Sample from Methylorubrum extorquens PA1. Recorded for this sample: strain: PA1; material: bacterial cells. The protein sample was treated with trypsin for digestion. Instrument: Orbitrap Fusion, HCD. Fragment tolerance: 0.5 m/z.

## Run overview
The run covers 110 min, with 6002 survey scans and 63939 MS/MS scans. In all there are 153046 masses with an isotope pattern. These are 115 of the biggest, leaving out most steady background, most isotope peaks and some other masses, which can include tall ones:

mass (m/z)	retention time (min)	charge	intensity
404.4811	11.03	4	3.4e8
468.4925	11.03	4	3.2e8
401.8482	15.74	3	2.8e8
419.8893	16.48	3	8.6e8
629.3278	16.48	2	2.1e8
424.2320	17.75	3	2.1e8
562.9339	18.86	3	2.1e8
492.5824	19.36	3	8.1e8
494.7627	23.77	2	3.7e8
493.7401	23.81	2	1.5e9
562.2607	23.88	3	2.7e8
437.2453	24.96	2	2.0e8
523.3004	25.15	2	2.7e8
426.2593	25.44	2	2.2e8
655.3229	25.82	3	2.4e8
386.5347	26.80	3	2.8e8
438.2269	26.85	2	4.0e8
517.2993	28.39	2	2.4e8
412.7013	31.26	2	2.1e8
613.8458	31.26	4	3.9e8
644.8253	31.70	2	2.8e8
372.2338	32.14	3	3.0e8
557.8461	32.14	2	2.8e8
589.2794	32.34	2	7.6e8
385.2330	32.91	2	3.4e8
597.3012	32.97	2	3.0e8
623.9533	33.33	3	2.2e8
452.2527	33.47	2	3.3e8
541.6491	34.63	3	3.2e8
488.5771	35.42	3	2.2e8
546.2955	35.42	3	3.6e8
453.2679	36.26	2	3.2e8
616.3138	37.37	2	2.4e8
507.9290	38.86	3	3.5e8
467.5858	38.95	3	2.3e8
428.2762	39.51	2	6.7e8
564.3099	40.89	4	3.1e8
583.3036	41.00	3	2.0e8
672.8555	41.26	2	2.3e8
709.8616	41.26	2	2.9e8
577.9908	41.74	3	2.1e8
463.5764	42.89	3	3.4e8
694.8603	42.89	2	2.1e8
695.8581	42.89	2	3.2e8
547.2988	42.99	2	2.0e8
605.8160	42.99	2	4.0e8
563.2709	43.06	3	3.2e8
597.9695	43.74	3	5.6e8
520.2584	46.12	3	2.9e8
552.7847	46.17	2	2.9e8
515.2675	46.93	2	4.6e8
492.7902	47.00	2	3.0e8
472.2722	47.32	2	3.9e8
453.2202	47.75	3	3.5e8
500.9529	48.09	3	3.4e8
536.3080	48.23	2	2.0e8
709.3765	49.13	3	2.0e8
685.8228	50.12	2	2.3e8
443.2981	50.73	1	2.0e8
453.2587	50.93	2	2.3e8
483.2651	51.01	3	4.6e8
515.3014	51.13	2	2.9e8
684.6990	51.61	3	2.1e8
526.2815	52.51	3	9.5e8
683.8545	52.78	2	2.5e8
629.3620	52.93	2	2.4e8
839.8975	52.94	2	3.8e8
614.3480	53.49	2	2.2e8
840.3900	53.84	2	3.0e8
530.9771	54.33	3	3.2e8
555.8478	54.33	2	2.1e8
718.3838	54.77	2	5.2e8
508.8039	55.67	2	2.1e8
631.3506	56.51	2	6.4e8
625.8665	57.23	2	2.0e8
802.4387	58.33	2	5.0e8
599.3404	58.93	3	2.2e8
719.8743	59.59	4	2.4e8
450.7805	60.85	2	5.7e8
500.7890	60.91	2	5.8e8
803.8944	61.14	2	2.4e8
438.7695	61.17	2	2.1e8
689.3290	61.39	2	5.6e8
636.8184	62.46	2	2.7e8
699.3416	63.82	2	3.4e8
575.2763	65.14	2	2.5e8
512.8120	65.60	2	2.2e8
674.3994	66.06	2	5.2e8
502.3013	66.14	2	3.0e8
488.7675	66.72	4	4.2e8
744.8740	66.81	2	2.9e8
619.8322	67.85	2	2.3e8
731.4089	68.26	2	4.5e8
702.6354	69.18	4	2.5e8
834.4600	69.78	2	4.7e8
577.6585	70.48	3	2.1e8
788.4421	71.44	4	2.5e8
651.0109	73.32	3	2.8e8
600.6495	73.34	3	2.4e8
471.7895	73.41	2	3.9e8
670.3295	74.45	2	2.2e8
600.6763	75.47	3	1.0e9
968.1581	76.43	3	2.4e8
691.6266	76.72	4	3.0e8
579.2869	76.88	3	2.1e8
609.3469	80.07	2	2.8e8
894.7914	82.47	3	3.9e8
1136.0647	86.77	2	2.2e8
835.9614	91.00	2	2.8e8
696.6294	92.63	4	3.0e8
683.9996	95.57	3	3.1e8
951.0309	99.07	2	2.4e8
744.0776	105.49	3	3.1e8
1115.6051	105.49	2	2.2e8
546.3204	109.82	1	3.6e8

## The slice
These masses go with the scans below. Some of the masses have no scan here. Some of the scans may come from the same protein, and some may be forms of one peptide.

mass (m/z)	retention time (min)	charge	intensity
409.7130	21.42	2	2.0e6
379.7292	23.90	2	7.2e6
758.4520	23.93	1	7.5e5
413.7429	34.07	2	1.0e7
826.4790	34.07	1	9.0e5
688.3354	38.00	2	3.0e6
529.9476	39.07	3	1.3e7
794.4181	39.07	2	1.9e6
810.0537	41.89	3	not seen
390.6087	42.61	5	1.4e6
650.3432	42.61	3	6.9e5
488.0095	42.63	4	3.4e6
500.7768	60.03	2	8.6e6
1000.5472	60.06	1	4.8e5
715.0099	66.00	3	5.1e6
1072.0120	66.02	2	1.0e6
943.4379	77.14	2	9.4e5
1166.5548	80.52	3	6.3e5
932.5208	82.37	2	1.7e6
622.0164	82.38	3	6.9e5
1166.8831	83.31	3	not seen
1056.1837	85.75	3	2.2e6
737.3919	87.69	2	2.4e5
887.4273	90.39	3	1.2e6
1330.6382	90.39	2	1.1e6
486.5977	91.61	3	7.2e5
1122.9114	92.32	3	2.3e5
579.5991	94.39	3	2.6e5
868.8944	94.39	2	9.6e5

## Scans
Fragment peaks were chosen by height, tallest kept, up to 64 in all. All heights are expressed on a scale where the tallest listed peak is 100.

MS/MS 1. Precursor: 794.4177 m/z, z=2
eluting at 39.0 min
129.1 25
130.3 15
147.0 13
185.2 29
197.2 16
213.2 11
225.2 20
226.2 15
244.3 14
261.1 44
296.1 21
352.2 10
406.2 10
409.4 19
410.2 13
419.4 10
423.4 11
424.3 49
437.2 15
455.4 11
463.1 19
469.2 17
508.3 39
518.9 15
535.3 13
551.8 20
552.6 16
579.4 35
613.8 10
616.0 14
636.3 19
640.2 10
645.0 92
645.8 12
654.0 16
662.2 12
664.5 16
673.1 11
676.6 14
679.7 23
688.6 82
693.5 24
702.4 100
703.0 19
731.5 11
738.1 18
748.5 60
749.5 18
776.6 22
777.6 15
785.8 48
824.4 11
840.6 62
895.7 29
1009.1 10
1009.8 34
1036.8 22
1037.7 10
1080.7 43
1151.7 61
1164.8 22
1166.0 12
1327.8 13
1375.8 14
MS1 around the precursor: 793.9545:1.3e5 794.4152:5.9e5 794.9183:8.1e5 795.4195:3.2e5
Peak labels: 147.0: y1 +K, 261.1: y2 +N, 424.3: y3 +Y, 748.5: y6 +PVQ, 895.7: y7 +F, 1009.8: y8 +N, 1080.7: y9 +A, 1151.7: y10 +A, 645.0: y11++ +H, 1375.8: y12 +S, 688.6: y12++, 738.1: y13++ +V, 213.2: b2 +LV, 437.2: b4 +SH, 508.3: b5 +A, 579.4: b6 +A, 693.5: b7 +N, 840.6: b8 +F, 1036.8: b10 +PV, 1164.8: b11 +Q, 1327.8: b12 +Y, 244.3: y2-NH3, 406.2: y3-H2O, 535.3: y4-NH3, 731.5: y6-NH3, 419.4: b4-H2O, 676.6: b7-NH3, 185.2: a2, 409.4: a4, 785.8: p-H2O++, 749.5: y6 isotope, 1037.7: b10 isotope, 1166.0: b11 isotope
Candidate sequences:
- LVSHAANFPVQYNK [99%]
Protein: 2-isopropylmalate synthase (leuA, A0A2N9AQT8, Methylorubrum extorquens)

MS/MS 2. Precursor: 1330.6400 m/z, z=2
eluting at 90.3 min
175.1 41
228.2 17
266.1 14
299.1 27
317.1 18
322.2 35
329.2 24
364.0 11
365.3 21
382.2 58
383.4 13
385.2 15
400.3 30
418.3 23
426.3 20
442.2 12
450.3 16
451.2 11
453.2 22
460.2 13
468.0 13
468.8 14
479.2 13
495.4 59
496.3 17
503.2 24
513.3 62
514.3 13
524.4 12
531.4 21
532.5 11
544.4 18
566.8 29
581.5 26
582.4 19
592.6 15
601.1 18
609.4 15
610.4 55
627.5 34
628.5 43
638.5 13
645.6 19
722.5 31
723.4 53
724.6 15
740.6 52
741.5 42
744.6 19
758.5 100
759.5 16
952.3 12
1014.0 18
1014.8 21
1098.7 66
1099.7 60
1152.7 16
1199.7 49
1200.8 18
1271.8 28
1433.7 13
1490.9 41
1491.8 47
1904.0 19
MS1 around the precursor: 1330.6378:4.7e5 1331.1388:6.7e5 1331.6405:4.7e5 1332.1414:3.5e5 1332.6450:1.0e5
Peak labels: 175.1: y1 +R, 322.2: y2 +F, 524.4: y4 +AM, 581.5: y5 +G, 744.6: y6 +Y, 1098.7: y9 +PQE, 1199.7: y10 +T, 1433.7: y12 +YA, 1490.9: y13 +G, 952.3: y17++, 418.3: b5, 531.4: b6 +I, 645.6: b7 +N, 758.5: b8 +L, 400.3: b5-H2O, 627.5: b7-H2O, 628.5: b7-NH3, 740.6: b8-H2O, 1152.7: b12-H2O, 759.5: b8 isotope, 1200.8: y10 isotope, 1491.8: y13 isotope
Candidate sequences:
- SGATTINLPDTVGYATPQEYGAMFR [99%]
Protein: 2-isopropylmalate synthase (leuA, A0A2N9AQT8, Methylorubrum extorquens)

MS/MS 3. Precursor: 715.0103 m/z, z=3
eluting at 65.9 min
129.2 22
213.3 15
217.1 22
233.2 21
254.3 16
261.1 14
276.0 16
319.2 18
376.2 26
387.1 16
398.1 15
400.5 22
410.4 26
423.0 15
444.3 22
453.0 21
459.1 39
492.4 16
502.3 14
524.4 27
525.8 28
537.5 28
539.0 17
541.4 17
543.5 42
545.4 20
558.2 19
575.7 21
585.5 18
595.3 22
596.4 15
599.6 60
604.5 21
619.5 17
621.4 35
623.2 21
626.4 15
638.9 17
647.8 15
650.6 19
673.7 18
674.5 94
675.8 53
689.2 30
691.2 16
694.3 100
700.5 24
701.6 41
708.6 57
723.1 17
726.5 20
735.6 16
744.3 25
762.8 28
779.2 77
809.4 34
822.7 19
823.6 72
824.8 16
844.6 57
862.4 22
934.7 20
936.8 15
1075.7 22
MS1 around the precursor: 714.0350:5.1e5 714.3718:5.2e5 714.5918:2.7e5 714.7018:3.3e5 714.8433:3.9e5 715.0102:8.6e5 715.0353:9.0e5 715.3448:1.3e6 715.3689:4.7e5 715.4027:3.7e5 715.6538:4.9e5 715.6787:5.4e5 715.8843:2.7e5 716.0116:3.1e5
Peak labels: 621.4: y5, 708.6: y6 +S, 823.6: y7 +D, 735.6: y13++, 543.5: b5, 674.5: b6 +M, 604.5: b11++ or y5-NH3, 934.7: b8 or b17++
Candidate sequences:
- TRADVMPYDTGIDSTMLTR [99%]
Protein: 2-isopropylmalate synthase (leuA, A0A2N9AQT8, Methylorubrum extorquens)

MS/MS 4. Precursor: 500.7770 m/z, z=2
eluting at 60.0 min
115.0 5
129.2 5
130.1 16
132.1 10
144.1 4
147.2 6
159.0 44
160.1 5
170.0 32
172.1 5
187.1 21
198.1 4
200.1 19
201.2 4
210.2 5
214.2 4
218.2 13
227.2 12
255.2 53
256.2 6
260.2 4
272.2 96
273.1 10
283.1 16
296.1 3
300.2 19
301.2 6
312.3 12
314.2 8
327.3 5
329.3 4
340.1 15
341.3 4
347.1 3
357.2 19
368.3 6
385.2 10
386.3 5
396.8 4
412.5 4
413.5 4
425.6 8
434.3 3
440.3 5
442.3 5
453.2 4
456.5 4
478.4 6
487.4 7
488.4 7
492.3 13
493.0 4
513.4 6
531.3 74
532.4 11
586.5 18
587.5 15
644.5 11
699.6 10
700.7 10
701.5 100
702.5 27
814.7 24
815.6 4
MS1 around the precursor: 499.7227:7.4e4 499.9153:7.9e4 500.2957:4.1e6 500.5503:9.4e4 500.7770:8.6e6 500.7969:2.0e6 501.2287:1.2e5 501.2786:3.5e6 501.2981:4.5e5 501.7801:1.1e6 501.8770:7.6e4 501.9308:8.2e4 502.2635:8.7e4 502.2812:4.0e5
Peak labels: 147.2: y1 +K, 218.2: y2 +A, 434.3: y4 +SE, 531.3: y5 +P, 644.5: y6 +L, 701.5: y7 +G, 814.7: y8 +L, 300.2: b2 +WL, 357.2: b3 +G, 129.2: y1-H2O, 130.1: y1-NH3, 200.1: y2-H2O, 513.4: y5-H2O, 272.2: a2, 532.4: y5 isotope, 702.5: y7 isotope, 815.6: y8 isotope
Candidate sequences:
- WLGLPSEAK [99%]
Protein: Thioredoxin reductase (trxB, A0A1S1P1D4, Methylorubrum extorquens)

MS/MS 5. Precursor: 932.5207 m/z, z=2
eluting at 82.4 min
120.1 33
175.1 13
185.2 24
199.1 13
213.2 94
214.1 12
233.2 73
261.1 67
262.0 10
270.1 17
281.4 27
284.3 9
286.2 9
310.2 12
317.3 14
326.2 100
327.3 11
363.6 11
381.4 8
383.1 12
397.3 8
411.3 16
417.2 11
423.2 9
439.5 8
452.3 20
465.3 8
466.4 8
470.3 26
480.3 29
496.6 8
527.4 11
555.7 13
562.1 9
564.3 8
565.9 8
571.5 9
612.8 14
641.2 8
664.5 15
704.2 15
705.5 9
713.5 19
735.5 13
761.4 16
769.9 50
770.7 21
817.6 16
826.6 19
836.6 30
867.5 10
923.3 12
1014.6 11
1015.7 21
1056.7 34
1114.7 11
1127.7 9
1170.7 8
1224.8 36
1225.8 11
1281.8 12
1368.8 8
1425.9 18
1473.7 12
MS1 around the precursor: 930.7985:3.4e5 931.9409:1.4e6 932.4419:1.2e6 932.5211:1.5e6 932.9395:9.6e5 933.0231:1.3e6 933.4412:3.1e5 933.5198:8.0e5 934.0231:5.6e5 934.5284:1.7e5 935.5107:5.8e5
Peak labels: 175.1: y1 +R, 317.3: y3 +AA, 480.3: y4 +Y, 664.5: y6 +AI, 735.5: y7 +A, 836.6: y8 +T, 1056.7: y10 +GY, 1127.7: y11 +A, 564.3: y11++, 1224.8: y12 +P, 1281.8: y13 +G, 1368.8: y14 +S, 1425.9: y15 +G, 713.5: y15++, 769.9: y16++ +I, 826.6: y17++ +I, 213.2: b2 +LV, 326.2: b3 +I, 439.5: b4 +I, 496.6: b5 +G, 185.2: a2, 411.3: a4, 1225.8: y12 isotope
Candidate sequences:
- LVIIGSGPAGYTAAIYAAR [99%]
Protein: Thioredoxin reductase (trxB, A0A1S1P1D4, Methylorubrum extorquens)

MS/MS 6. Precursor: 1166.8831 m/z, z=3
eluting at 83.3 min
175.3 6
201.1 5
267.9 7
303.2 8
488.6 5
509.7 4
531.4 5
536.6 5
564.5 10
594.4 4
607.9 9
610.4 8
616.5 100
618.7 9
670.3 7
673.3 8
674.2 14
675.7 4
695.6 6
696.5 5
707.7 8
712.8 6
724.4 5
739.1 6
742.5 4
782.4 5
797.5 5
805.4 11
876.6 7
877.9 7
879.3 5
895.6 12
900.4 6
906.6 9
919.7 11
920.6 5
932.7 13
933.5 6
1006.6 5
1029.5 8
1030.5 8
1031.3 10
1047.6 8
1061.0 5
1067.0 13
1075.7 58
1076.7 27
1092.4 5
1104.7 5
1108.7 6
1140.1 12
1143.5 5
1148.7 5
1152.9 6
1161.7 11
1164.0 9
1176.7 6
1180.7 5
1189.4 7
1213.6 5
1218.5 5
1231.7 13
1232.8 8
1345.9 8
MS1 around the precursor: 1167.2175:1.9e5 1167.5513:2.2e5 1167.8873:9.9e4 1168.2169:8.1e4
Peak labels: 175.3: y1 +R, 303.2: y2 +Q, 531.4: y4 +DL, 618.7: y5 +S, 932.7: y8 +GEQ, 1047.6: y9 +N[+0.9840], 1231.7: y11 +PS, 616.5: y11++, 1345.9: y12 +N, 673.3: y12++, 739.1: y13++ +M, 1075.7: y20++, 1189.4: y22++ +VQ, 695.6: b7, 895.6: b9 +TV, 1029.5: y9-H2O, 1213.6: y11-H2O, 564.5: b6-H2O, 1104.7: b11-H2O, 933.5: y8 isotope, 1232.8: y11 isotope
Candidate sequences:
- ELGPQGITVNLVQPGSTDTDMNPSN[+0.9840]GEQSDLQR [80%]
- ELGPQGITVNLVQPGSTDTDMNPSNGEQ[+0.9840]SDLQR [5%]
These differ only in where the modification sits.
Protein: Putative short-chain dehydrogenase/reductase SDR (TK0001_2285, A0A2N9ANE0, Methylorubrum extorquens)

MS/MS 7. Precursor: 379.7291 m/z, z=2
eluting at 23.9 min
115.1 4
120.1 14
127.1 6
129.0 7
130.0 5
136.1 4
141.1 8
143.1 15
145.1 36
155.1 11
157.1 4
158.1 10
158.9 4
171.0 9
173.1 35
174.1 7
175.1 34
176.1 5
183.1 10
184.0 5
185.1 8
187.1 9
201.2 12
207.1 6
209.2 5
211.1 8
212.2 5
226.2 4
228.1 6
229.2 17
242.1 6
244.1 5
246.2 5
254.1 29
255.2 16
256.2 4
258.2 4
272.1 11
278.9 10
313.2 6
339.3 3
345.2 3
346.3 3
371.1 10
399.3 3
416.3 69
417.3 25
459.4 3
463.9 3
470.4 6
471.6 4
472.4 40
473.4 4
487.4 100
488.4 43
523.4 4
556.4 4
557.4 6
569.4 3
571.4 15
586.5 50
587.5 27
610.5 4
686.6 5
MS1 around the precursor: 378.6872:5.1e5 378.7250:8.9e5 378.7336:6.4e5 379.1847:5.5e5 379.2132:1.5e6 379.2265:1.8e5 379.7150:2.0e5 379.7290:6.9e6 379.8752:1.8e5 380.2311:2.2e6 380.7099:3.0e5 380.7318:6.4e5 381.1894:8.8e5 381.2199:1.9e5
Peak labels: 175.1: y1 +R, 246.2: y2 +A, 416.3: y4 +GL, 487.4: y5 +A, 586.5: y6 +V, 173.1: b2 +AT, 272.1: b3 +V, 158.1: y1-NH3, 229.2: y2-NH3, 399.3: y4-NH3, 470.4: y5-NH3, 569.4: y6-NH3, 155.1: b2-H2O, 254.1: b3-H2O, 145.1: a2, 556.4: a7, 417.3: y4 isotope, 488.4: y5 isotope
Candidate sequences:
- ATVAGLAR [99%]
Protein: 2-isopropylmalate synthase (leuA, A0A2N9AQT8, Methylorubrum extorquens)

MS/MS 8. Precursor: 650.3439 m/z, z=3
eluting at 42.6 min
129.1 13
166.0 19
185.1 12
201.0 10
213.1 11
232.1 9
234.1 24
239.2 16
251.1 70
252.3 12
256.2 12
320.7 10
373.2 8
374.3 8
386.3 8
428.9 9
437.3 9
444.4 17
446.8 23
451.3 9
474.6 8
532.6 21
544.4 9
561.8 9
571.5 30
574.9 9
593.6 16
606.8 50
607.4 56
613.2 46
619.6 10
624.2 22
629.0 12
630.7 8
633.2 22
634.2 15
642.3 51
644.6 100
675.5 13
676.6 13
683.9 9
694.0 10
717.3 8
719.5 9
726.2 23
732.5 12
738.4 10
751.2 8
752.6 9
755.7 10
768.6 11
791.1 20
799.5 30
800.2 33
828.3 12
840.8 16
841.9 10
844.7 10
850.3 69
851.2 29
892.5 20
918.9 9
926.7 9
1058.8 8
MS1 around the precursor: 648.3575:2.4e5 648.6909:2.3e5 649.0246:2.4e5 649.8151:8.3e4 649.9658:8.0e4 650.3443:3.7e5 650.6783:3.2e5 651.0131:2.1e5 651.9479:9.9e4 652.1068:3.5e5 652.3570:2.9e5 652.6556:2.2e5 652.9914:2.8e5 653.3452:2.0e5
Peak labels: 642.3: y5, 892.5: y7 +HL, 446.8: y7++, 633.2: y11++, 676.6: y12++ +S, 726.2: y13++ +V, 799.5: y14++ +F, 850.3: y15++ +T, 918.9: y16++ +H, 251.1: b2 +IH, 437.3: b8++, 644.6: p-H2O+++
Candidate sequences:
- IHTFVSTSAIHLAHQMR [99%]
Protein: 2-isopropylmalate synthase (leuA, A0A2N9AQT8, Methylorubrum extorquens)

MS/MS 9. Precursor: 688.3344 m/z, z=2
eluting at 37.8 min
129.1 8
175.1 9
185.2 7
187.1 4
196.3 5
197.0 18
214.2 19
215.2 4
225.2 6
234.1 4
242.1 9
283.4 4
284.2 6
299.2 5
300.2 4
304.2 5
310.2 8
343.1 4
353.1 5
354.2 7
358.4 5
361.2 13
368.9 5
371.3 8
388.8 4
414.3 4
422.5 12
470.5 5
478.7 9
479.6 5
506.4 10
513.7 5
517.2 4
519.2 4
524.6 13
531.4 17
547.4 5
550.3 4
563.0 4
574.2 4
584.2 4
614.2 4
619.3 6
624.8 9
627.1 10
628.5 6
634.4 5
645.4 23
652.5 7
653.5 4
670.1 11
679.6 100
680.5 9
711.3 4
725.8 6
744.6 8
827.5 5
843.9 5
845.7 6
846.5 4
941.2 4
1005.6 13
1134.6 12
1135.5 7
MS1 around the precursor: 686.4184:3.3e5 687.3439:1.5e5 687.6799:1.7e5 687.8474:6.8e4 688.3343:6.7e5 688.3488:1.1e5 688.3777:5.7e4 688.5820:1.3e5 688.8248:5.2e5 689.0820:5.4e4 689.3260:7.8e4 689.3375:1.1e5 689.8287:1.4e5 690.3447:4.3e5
Peak labels: 175.1: y1 +R, 304.2: y2 +E, 361.2: y3 +G, 645.4: y6 +NGI, 744.6: y7 +V, 1005.6: y9 +C[+57.0215]T, 1134.6: y10 +E, 242.1: b2 +QI, 371.3: b3 +E, 225.2: b2-NH3, 353.1: b3-H2O, 354.2: b3-NH3, 614.2: b5-H2O, 214.2: a2, 531.4: y5 or b4, 679.6: p-H2O++, 1135.5: y10 isotope
Candidate sequences:
- QIEC[+57.0215]TVNGIGER [99%]
Protein: 2-isopropylmalate synthase (leuA, A0A2N9AQT8, Methylorubrum extorquens)

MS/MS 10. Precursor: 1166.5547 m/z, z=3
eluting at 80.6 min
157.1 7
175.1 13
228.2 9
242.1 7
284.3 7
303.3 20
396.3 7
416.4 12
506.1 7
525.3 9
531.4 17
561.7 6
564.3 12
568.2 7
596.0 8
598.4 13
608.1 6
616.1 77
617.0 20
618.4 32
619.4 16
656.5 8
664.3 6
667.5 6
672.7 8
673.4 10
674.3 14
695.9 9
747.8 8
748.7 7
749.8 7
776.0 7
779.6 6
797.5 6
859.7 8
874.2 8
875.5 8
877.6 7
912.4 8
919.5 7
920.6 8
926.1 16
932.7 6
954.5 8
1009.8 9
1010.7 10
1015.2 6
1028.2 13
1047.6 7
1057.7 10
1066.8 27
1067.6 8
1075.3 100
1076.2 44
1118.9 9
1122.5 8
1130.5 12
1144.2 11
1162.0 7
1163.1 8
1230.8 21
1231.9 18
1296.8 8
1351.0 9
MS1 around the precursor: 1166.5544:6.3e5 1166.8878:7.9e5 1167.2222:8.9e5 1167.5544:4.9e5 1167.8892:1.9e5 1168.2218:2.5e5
Peak labels: 175.1: y1 +R, 303.3: y2 +Q, 416.4: y3 +L, 531.4: y4 +D, 618.4: y5 +S, 875.5: y7 +EQ, 932.7: y8 +G, 1230.8: y11 +PSN, 616.1: y11++, 1075.3: y20++, 525.3: b5, 564.3: b6-H2O, 779.6: b8-NH3, 877.6: b9-H2O, 667.5: a7, 619.4: y5 isotope, 1231.9: y11 isotope
Candidate sequences:
- ELGPQGITVNLVQPGSTDTDMNPSNGEQSDLQR [90%]
Protein: Putative short-chain dehydrogenase/reductase SDR (TK0001_2285, A0A2N9ANE0, Methylorubrum extorquens)

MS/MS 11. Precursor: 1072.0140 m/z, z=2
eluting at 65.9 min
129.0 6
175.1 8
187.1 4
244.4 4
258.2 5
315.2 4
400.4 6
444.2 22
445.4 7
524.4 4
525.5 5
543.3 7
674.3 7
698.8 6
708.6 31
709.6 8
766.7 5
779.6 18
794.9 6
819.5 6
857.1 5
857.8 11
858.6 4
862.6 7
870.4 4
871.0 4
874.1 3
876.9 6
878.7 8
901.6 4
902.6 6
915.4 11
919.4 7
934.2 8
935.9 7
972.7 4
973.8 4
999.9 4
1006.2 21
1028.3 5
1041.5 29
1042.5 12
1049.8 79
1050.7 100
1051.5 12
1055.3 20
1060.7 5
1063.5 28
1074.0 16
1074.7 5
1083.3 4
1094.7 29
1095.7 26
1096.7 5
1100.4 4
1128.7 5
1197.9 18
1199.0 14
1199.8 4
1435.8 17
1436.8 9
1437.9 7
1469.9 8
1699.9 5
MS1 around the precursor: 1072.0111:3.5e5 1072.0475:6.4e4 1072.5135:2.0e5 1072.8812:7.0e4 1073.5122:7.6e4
The same neutral mass as scan 3, at another charge and at about the same time. Shared peaks include scan 3's b5, b6 and y6.
Peak labels: 175.1: y1 +R, 708.6: y6, 1094.7: y10, 1469.9: y13 +PYD, 1699.9: y15 +VM, 444.2: b4, 543.3: b5 +V, 674.3: b6 +M, 1049.8: b9 +PYD, 1435.8: b13, 525.5: b5-H2O, 445.4: b4 isotope, 709.6: y6 isotope, 1436.8: b13 isotope
Candidate sequences:
- TRADVMPYDTGIDSTMLTR [90%]
Protein: 2-isopropylmalate synthase (leuA, A0A2N9AQT8, Methylorubrum extorquens)

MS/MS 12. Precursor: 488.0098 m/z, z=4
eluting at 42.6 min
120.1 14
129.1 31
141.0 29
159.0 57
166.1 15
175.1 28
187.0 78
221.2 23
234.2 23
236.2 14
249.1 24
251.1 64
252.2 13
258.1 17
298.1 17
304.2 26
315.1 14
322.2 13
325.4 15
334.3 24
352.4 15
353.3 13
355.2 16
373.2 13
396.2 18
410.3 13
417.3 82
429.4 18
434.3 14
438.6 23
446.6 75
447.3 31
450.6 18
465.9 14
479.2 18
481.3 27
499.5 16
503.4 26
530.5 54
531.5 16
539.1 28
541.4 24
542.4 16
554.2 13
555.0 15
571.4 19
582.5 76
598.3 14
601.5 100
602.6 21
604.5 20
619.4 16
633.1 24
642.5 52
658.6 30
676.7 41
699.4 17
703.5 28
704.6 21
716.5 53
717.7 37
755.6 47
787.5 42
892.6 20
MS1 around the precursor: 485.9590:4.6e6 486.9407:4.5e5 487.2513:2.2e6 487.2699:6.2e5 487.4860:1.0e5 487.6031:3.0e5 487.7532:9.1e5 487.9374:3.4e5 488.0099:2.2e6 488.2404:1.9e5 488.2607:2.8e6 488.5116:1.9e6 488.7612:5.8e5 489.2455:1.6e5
The same neutral mass as scan 8, in a different charge state and at about the same time. Recurring here: scan 8's b2, y5, y7, y11++ and y12++.
Peak labels: 175.1: y1 +R, 434.3: y3 +QM, 571.4: y4 +H, 642.5: y5 +A, 755.6: y6 +L, 892.6: y7 +H, 503.4: y8++ +I, 539.1: y9++ +A, 582.5: y10++ +S, 633.1: y11++ +T, 676.7: y12++ +S, 251.1: b2 +IH, 352.4: b3 +T, 499.5: b4 +F, 598.3: b5 +V, 481.3: b4-H2O, 120.1: immonium F
Candidate sequences:
- IHTFVSTSAIHLAHQMR [99%]
Protein: 2-isopropylmalate synthase (leuA, A0A2N9AQT8, Methylorubrum extorquens)

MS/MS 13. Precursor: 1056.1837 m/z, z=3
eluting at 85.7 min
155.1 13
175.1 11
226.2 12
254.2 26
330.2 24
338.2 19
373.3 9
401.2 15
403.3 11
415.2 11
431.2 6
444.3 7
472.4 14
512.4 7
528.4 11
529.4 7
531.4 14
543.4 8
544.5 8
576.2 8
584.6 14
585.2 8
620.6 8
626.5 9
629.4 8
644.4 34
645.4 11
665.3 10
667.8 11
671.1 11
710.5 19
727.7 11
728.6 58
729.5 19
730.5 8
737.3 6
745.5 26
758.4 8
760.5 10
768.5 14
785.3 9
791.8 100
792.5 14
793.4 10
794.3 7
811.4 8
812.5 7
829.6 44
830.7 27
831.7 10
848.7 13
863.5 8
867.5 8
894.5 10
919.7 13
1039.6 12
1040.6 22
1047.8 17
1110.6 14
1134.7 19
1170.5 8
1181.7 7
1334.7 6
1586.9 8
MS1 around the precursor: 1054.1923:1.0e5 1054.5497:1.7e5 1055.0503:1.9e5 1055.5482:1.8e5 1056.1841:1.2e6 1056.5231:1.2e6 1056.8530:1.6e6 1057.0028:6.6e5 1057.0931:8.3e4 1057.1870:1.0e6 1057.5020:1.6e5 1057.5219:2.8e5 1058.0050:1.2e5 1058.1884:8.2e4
Peak labels: 338.2: y2 +YR, 768.5: y6, 867.5: y7 +V, 1039.6: y9 +GD, 1110.6: y10 +A, 1181.7: y11 +A, 791.8: y15++, 528.4: b5, 629.4: b6 +T, 728.6: b7 +V, 829.6: b8 +T, 737.3: b15++, 710.5: b7-H2O, 415.2: b4 or b8++, 729.5: b7 isotope, 830.7: b8 isotope
Candidate sequences:
- HGGYITVTPGTTATDIPGVFAAGDVTDDVYR [99%]
Protein: Thioredoxin reductase (trxB, A0A1S1P1D4, Methylorubrum extorquens)

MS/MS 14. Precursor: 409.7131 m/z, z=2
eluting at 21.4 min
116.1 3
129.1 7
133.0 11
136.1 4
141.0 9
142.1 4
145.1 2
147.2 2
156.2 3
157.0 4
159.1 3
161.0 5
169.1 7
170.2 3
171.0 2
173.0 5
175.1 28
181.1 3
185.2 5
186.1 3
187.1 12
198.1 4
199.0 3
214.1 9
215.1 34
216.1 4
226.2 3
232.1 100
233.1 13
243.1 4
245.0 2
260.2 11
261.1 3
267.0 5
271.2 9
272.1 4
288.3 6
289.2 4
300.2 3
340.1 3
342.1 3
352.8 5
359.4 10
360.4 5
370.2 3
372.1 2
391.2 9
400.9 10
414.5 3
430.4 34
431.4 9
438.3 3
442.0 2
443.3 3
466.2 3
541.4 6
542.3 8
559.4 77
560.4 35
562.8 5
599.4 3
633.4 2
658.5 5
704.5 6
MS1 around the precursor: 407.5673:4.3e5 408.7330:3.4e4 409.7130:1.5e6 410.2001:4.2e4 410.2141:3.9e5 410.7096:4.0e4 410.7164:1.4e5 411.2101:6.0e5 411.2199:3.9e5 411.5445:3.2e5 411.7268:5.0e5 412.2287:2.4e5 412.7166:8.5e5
Peak labels: 175.1: y1 +R, 288.3: y2 +I, 359.4: y3 +A, 430.4: y4 +A, 559.4: y5 +E, 658.5: y6 +V, 260.2: b2 +C[+57.0215]V, 541.4: y5-H2O, 232.1: a2, 271.2: y2-NH3 or y5-H2O++, 400.9: p-H2O++, 431.4: y4 isotope, 560.4: y5 isotope
Candidate sequences:
- C[+57.0215]VEAAIR [99%]
Protein: 2-isopropylmalate synthase (leuA, A0A2N9AQT8, Methylorubrum extorquens)

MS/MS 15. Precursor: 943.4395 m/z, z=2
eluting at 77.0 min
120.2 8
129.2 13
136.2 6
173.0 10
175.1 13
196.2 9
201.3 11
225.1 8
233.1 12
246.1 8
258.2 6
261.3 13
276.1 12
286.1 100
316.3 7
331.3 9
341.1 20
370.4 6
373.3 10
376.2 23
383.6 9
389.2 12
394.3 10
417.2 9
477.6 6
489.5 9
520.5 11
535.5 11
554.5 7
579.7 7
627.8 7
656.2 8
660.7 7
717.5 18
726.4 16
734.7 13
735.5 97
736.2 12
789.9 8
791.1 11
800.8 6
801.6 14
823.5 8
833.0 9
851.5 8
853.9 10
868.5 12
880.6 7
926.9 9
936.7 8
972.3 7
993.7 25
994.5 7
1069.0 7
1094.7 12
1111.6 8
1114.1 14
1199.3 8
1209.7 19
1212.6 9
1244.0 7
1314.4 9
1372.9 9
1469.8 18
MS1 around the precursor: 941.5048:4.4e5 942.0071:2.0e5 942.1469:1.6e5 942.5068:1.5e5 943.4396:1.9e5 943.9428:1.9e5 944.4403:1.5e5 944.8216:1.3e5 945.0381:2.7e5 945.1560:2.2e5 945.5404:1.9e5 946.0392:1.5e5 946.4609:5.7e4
Against scan 3, this peptide measures about 257.14 Da lighter. The peaks in common include scan 3's y7 and y13++. Shifted by that mass: that scan's b5 to 286.1 (b3 here), b6 to 417.2 (b4 here).
Peak labels: 175.1: y1 +R, 276.1: y2 +T, 520.5: y4 +ML, 823.5: y7 +DST, 936.7: y8 +I, 993.7: y9 +G, 1094.7: y10 +T, 1209.7: y11 +D, 1372.9: y12 +Y, 1469.8: y13 +P, 735.5: y13++, 286.1: b3 +ADV, 417.2: b4 +M, 389.2: y3 or a4, 136.2: immonium Y, 994.5: y9 isotope
Candidate sequences:
- ADVMPYDTGIDSTMLTR [99%]
Protein: 2-isopropylmalate synthase (leuA, A0A2N9AQT8, Methylorubrum extorquens)

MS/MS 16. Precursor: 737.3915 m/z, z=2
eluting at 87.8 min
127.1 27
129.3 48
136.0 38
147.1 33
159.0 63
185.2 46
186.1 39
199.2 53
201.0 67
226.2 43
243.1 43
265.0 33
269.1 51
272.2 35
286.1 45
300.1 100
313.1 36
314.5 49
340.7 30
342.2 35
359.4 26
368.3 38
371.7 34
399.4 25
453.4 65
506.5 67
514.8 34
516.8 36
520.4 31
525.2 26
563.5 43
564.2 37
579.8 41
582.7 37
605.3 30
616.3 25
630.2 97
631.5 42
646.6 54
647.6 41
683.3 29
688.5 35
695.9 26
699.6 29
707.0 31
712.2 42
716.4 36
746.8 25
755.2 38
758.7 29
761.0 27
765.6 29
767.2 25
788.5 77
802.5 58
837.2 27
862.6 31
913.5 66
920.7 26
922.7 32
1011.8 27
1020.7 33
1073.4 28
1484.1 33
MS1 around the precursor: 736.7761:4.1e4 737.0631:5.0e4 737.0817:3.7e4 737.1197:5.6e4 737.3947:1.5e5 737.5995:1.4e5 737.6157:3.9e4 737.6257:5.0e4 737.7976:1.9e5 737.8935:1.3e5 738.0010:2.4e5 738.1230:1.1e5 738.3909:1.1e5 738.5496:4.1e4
Peak labels: 359.4: y3 +AIR, 506.5: y4 +M[+15.9949], 605.3: y5 +V, 616.3: y11++, 129.3: b2 +AG, 243.1: b3 +N, 314.5: b4 +A, 368.3: b5-NH3
Candidate sequences:
- AGNAALEEIVM[+15.9949]AIR [90%]
Protein: 2-isopropylmalate synthase (leuA, A0A2N9AQT8, Methylorubrum extorquens)

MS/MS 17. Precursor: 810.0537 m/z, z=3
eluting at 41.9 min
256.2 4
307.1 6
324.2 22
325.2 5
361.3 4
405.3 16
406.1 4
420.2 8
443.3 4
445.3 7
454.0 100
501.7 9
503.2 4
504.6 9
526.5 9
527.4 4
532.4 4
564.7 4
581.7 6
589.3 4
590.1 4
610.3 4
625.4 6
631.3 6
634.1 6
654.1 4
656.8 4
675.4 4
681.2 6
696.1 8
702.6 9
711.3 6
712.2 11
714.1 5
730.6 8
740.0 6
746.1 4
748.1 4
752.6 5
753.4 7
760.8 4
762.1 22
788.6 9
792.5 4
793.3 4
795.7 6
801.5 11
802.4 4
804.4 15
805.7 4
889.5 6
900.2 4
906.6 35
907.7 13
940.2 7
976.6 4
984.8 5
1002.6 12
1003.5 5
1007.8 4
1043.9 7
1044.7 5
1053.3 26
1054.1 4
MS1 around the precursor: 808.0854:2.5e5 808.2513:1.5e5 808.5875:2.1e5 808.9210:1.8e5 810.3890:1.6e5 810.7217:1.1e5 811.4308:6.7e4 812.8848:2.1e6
Peak labels: 526.5: y4, 625.4: y5 +V, 405.3: y7++ +PS, 906.6: y8 +P, 454.0: y8++, 1007.8: y9 +T, 504.6: y9++, 634.1: y12++ +GSD, 714.1: y13++ +C[+57.0215], 1053.3: y19++, 324.2: b2 +WH, 532.4: b4 +HA, 631.3: b5 +V, 889.5: b7 +EE, 501.7: b8++ +I, 610.3: b10++ +C[+57.0215]G, 762.1: b13++ +SDT, 443.3: b3-H2O, 801.5: b14-H2O++, 702.6: b12-H2O++ or y19+++, 1002.6: b8 or b18++, 804.4: p-H2O+++, 527.4: y4 isotope, 907.7: y8 isotope
Candidate sequences:
- WHHAVEEIC[+57.0215]GSDTPPSVTHLR [99%]
Protein: Thioredoxin reductase (trxB, A0A1S1P1D4, Methylorubrum extorquens)

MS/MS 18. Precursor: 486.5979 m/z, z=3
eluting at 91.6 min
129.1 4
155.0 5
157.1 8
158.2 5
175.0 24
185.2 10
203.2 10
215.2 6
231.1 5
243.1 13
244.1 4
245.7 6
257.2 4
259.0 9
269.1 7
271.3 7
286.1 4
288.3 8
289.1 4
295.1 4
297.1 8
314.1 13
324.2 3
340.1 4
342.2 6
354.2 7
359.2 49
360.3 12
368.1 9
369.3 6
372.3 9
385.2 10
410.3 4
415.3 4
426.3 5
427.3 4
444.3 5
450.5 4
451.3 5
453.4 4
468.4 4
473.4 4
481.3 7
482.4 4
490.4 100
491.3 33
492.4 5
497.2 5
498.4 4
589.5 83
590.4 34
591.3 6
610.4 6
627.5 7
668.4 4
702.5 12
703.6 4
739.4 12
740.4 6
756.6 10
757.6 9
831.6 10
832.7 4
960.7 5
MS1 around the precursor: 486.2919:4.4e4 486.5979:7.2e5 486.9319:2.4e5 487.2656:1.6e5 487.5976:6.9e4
Relative to scan 16, this peptide measures about 16.00 Da lighter. Shared peaks include scan 16's b2, b3 and y3. Moved by the same mass: scan 16's y4 to 490.4, y5 to 589.5.
Peak labels: 175.0: y1 +R, 288.3: y2 +I, 359.2: y3 +A, 490.4: y4 +M, 589.5: y5 +V, 702.5: y6 +I, 831.6: y7 +E, 960.7: y8 +E, 129.1: b2 +AG, 243.1: b3 +N, 385.2: b5 +AA, 627.5: b7 +LE, 756.6: b8 +E, 157.1: y1-H2O, 473.4: y4-NH3, 297.1: b4-NH3, 739.4: b8-NH3, 215.2: a3, 314.1: b4 or b7++, 360.3: y3 isotope, 491.3: y4 isotope, 590.4: y5 isotope, 703.6: y6 isotope, 740.4: b8-NH3 isotope, 832.7: y7 isotope
Candidate sequences:
- AGNAALEEIVMAIR [99%]
Protein: 2-isopropylmalate synthase (leuA, A0A2N9AQT8, Methylorubrum extorquens)

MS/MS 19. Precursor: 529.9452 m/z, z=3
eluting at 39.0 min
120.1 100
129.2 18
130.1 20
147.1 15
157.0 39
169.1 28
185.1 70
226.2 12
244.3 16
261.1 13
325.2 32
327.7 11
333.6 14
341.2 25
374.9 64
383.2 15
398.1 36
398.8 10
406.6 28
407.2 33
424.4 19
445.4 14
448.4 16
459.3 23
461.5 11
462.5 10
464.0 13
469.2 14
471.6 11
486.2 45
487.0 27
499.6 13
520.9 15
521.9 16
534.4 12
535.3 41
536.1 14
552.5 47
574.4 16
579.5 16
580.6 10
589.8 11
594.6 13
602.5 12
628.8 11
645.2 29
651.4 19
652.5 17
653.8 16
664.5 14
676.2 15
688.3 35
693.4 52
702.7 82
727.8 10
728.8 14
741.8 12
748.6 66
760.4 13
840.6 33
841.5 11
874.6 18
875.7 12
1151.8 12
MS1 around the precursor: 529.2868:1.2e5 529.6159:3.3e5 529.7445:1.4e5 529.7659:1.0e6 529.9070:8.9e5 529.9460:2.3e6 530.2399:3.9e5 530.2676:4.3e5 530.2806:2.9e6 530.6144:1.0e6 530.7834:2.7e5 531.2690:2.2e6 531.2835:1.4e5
Same neutral mass as scan 1, at another charge and at about the same time. Shared peaks include that scan's b7, b8, y1, y3, y6, y10, y11++ and y12++.
Peak labels: 147.1: y1 +K, 424.4: y3 +YN, 552.5: y4 +Q, 651.4: y5 +V, 748.6: y6 +P, 374.9: y6++, 448.4: y7++ +F, 1151.8: y10 +AAN, 645.2: y11++ +H, 688.3: y12++ +S, 579.5: b6, 693.4: b7 +N, 840.6: b8 +F, 469.2: b9++ +P, 664.5: b12++ +VQY, 244.3: y2-NH3, 534.4: y4-H2O, 535.3: y4-NH3, 120.1: immonium F, 841.5: b8 isotope
Candidate sequences:
- LVSHAANFPVQYNK [99%]
Protein: 2-isopropylmalate synthase (leuA, A0A2N9AQT8, Methylorubrum extorquens)

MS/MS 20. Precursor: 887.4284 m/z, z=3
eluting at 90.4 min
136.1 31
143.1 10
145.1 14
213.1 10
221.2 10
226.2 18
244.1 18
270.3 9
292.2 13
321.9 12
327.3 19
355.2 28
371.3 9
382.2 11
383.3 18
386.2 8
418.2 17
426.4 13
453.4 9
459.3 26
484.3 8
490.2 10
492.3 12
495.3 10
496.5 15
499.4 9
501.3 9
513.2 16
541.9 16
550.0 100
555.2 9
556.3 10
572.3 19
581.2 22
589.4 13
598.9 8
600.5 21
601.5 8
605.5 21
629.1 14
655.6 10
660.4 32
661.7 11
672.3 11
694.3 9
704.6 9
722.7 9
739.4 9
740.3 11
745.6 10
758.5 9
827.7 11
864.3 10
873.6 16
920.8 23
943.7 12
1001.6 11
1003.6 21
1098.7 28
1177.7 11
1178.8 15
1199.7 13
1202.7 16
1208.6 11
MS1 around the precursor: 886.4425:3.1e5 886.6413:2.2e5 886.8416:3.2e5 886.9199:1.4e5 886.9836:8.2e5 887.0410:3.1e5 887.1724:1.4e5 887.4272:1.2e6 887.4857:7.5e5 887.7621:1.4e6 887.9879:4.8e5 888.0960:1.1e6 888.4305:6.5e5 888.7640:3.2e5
The same neutral mass as scan 2, at another charge and at about the same time. Recurring here: scan 2's b5, b8, y5, y9 and y10.
Peak labels: 453.4: y3 +MFR, 581.2: y5 +GA, 1001.6: y8 +QEY, 501.3: y8++, 1098.7: y9 +P, 550.0: y9++, 1199.7: y10 +T, 600.5: y10++, 145.1: b2 +SG, 418.2: b5 +ATT, 758.5: b8 +INL, 513.2: b6-H2O, 605.5: b13-H2O++, 136.1: immonium Y
Candidate sequences:
- SGATTINLPDTVGYATPQEYGAMFR [90%]
Protein: 2-isopropylmalate synthase (leuA, A0A2N9AQT8, Methylorubrum extorquens)

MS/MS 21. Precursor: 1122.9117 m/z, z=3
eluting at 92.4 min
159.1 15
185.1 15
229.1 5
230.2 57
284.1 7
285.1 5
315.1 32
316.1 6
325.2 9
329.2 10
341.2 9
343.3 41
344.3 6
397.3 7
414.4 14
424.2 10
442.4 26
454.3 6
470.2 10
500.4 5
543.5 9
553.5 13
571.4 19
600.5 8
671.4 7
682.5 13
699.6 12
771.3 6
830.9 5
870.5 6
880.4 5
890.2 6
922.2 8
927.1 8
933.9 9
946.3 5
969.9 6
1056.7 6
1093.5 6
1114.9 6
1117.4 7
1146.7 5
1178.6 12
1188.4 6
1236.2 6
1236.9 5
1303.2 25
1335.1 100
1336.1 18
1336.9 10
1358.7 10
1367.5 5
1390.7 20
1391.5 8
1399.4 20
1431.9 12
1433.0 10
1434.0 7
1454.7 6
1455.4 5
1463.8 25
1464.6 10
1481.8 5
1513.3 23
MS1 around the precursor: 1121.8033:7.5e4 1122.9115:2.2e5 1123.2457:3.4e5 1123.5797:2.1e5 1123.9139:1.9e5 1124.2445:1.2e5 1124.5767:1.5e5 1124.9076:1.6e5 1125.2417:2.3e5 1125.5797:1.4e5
Peak labels: 1335.1: y25++, 230.2: b3 +TGA, 343.3: b4 +I, 442.4: b5 +V, 571.4: b6 +E, 699.6: b7 +Q, 1146.7: y10-NH3, 325.2: b4-H2O, 553.5: b6-H2O, 682.5: b7-NH3, 1481.8: b15-H2O, 414.4: a5, 543.5: a6
Candidate sequences:
- TGAIVEQPTDGLFVAIGHQPATGIFEGQLPM[+15.9949]R [90%]
Protein: Thioredoxin reductase (trxB, A0A1S1P1D4, Methylorubrum extorquens)

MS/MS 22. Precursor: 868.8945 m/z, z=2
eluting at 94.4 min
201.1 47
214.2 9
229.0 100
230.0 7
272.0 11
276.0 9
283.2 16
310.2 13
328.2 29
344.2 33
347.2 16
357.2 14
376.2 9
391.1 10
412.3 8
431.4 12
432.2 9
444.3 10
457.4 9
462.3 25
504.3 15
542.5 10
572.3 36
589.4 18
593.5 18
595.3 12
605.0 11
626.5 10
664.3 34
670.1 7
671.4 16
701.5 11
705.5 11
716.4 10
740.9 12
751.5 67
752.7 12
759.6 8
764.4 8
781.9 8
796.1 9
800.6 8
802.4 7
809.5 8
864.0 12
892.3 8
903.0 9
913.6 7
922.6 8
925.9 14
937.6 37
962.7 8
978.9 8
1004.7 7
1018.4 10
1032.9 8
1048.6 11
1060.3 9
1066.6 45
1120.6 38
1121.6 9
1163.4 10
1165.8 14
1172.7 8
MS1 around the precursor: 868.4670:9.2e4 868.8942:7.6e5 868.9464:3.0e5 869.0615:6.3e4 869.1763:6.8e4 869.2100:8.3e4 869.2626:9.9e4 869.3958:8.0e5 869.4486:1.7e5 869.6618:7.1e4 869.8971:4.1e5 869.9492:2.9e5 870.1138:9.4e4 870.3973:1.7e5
Peak labels: 347.2: y3 +ATR, 462.3: y4 +D, 593.5: y5 +M, 664.3: y6 +A, 751.5: y7 +S, 376.2: y7++, 937.6: y8 +W, 1066.6: y9 +E, 1165.8: y10 +V, 705.5: y12++ +ED, 229.0: b2 +DL, 328.2: b3 +V, 457.4: b4 +E, 572.3: b5 +D, 671.4: b6 +V, 800.6: b7 +E, 444.3: y4-H2O, 1048.6: y9-H2O, 802.4: y14-H2O++, 310.2: b3-H2O, 201.1: a2
Candidate sequences:
- DLVEDVEWSAMDATR [99%]
Protein: 2-isopropylmalate synthase (leuA, A0A2N9AQT8, Methylorubrum extorquens)

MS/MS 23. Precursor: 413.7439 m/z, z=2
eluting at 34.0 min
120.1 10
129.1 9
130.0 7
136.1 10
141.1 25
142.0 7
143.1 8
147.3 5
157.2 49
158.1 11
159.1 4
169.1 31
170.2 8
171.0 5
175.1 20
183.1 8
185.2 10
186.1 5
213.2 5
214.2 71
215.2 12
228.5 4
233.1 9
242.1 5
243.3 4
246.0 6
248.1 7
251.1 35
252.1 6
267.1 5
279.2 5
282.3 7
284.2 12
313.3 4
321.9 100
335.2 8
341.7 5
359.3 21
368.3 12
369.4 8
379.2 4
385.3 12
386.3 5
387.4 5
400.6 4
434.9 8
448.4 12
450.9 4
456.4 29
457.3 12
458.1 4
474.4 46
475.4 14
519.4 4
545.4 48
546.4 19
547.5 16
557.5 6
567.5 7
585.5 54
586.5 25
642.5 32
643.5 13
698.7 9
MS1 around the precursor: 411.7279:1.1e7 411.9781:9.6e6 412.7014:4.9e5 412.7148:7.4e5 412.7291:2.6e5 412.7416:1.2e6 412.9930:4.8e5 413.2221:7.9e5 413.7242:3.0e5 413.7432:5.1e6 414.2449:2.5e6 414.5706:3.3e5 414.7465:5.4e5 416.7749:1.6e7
Peak labels: 359.3: y3 +IAR, 474.4: y4 +D, 545.4: y5 +A, 642.5: y6 +P, 321.9: y6++, 185.2: b2 +AI, 282.3: b3 +P, 456.4: y4-H2O, 157.2: a2 or y1-H2O, 475.4: y4 isotope, 546.4: y5 isotope, 643.5: y6 isotope
Candidate sequences:
- AIPADIAR [90%]
Protein: 2-isopropylmalate synthase (leuA, A0A2N9AQT8, Methylorubrum extorquens)

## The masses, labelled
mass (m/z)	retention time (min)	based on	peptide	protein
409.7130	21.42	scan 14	C[+57.0215]VEAAIR	leuA
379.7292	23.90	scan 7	ATVAGLAR	leuA
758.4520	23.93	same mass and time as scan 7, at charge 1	ATVAGLAR	leuA
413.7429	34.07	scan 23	AIPADIAR	leuA
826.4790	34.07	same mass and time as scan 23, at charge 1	AIPADIAR	leuA
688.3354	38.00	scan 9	QIEC[+57.0215]TVNGIGER	leuA
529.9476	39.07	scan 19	LVSHAANFPVQYNK	leuA
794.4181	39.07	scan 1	LVSHAANFPVQYNK	leuA
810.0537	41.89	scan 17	WHHAVEEIC[+57.0215]GSDTPPSVTHLR	trxB
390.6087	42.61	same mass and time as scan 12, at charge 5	IHTFVSTSAIHLAHQMR	leuA
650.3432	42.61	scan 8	IHTFVSTSAIHLAHQMR	leuA
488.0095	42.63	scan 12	IHTFVSTSAIHLAHQMR	leuA
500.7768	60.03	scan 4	WLGLPSEAK	trxB
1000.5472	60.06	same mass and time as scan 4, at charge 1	WLGLPSEAK	trxB
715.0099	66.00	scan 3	TRADVMPYDTGIDSTMLTR	leuA
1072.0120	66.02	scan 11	TRADVMPYDTGIDSTMLTR	leuA
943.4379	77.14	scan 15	ADVMPYDTGIDSTMLTR	leuA
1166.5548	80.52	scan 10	ELGPQGITVNLVQPGSTDTDMNPSNGEQSDLQR	Putative short-chain dehydrogenase/reductase SDR (A0A2N9ANE0)
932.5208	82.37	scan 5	LVIIGSGPAGYTAAIYAAR	trxB
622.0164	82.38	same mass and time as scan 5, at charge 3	LVIIGSGPAGYTAAIYAAR	trxB
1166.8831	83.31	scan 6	ELGPQGITVNLVQPGSTDTDMNPSN[+0.9840]GEQSDLQR (site uncertain)	Putative short-chain dehydrogenase/reductase SDR (A0A2N9ANE0)
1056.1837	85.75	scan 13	HGGYITVTPGTTATDIPGVFAAGDVTDDVYR	trxB
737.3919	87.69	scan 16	AGNAALEEIVM[+15.9949]AIR	leuA
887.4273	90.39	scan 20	SGATTINLPDTVGYATPQEYGAMFR	leuA
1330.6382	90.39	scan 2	SGATTINLPDTVGYATPQEYGAMFR	leuA
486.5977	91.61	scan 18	AGNAALEEIVMAIR	leuA
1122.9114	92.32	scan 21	TGAIVEQPTDGLFVAIGHQPATGIFEGQLPM[+15.9949]R	trxB
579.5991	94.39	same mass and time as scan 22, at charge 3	DLVEDVEWSAMDATR	leuA
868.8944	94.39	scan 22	DLVEDVEWSAMDATR	leuA

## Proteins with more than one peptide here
- Scans 1, 2, 3, 7, 8, 9, 11, 12, 14, 15, 16, 18, 19, 20, 22 and 23: 11 peptides of 2-isopropylmalate synthase (leuA, A0A2N9AQT8, Methylorubrum extorquens). These scans cover residues 75-90, 103-119, 138-152, 161-192, 231-275 and 279-292 of its 520 residues.
- Scans 4, 5, 13, 17 and 21: 5 peptides of Thioredoxin reductase (trxB, A0A1S1P1D4, Methylorubrum extorquens). These scans cover residues 8-26, 119-127, 201-221 and 227-289 of its 324 residues.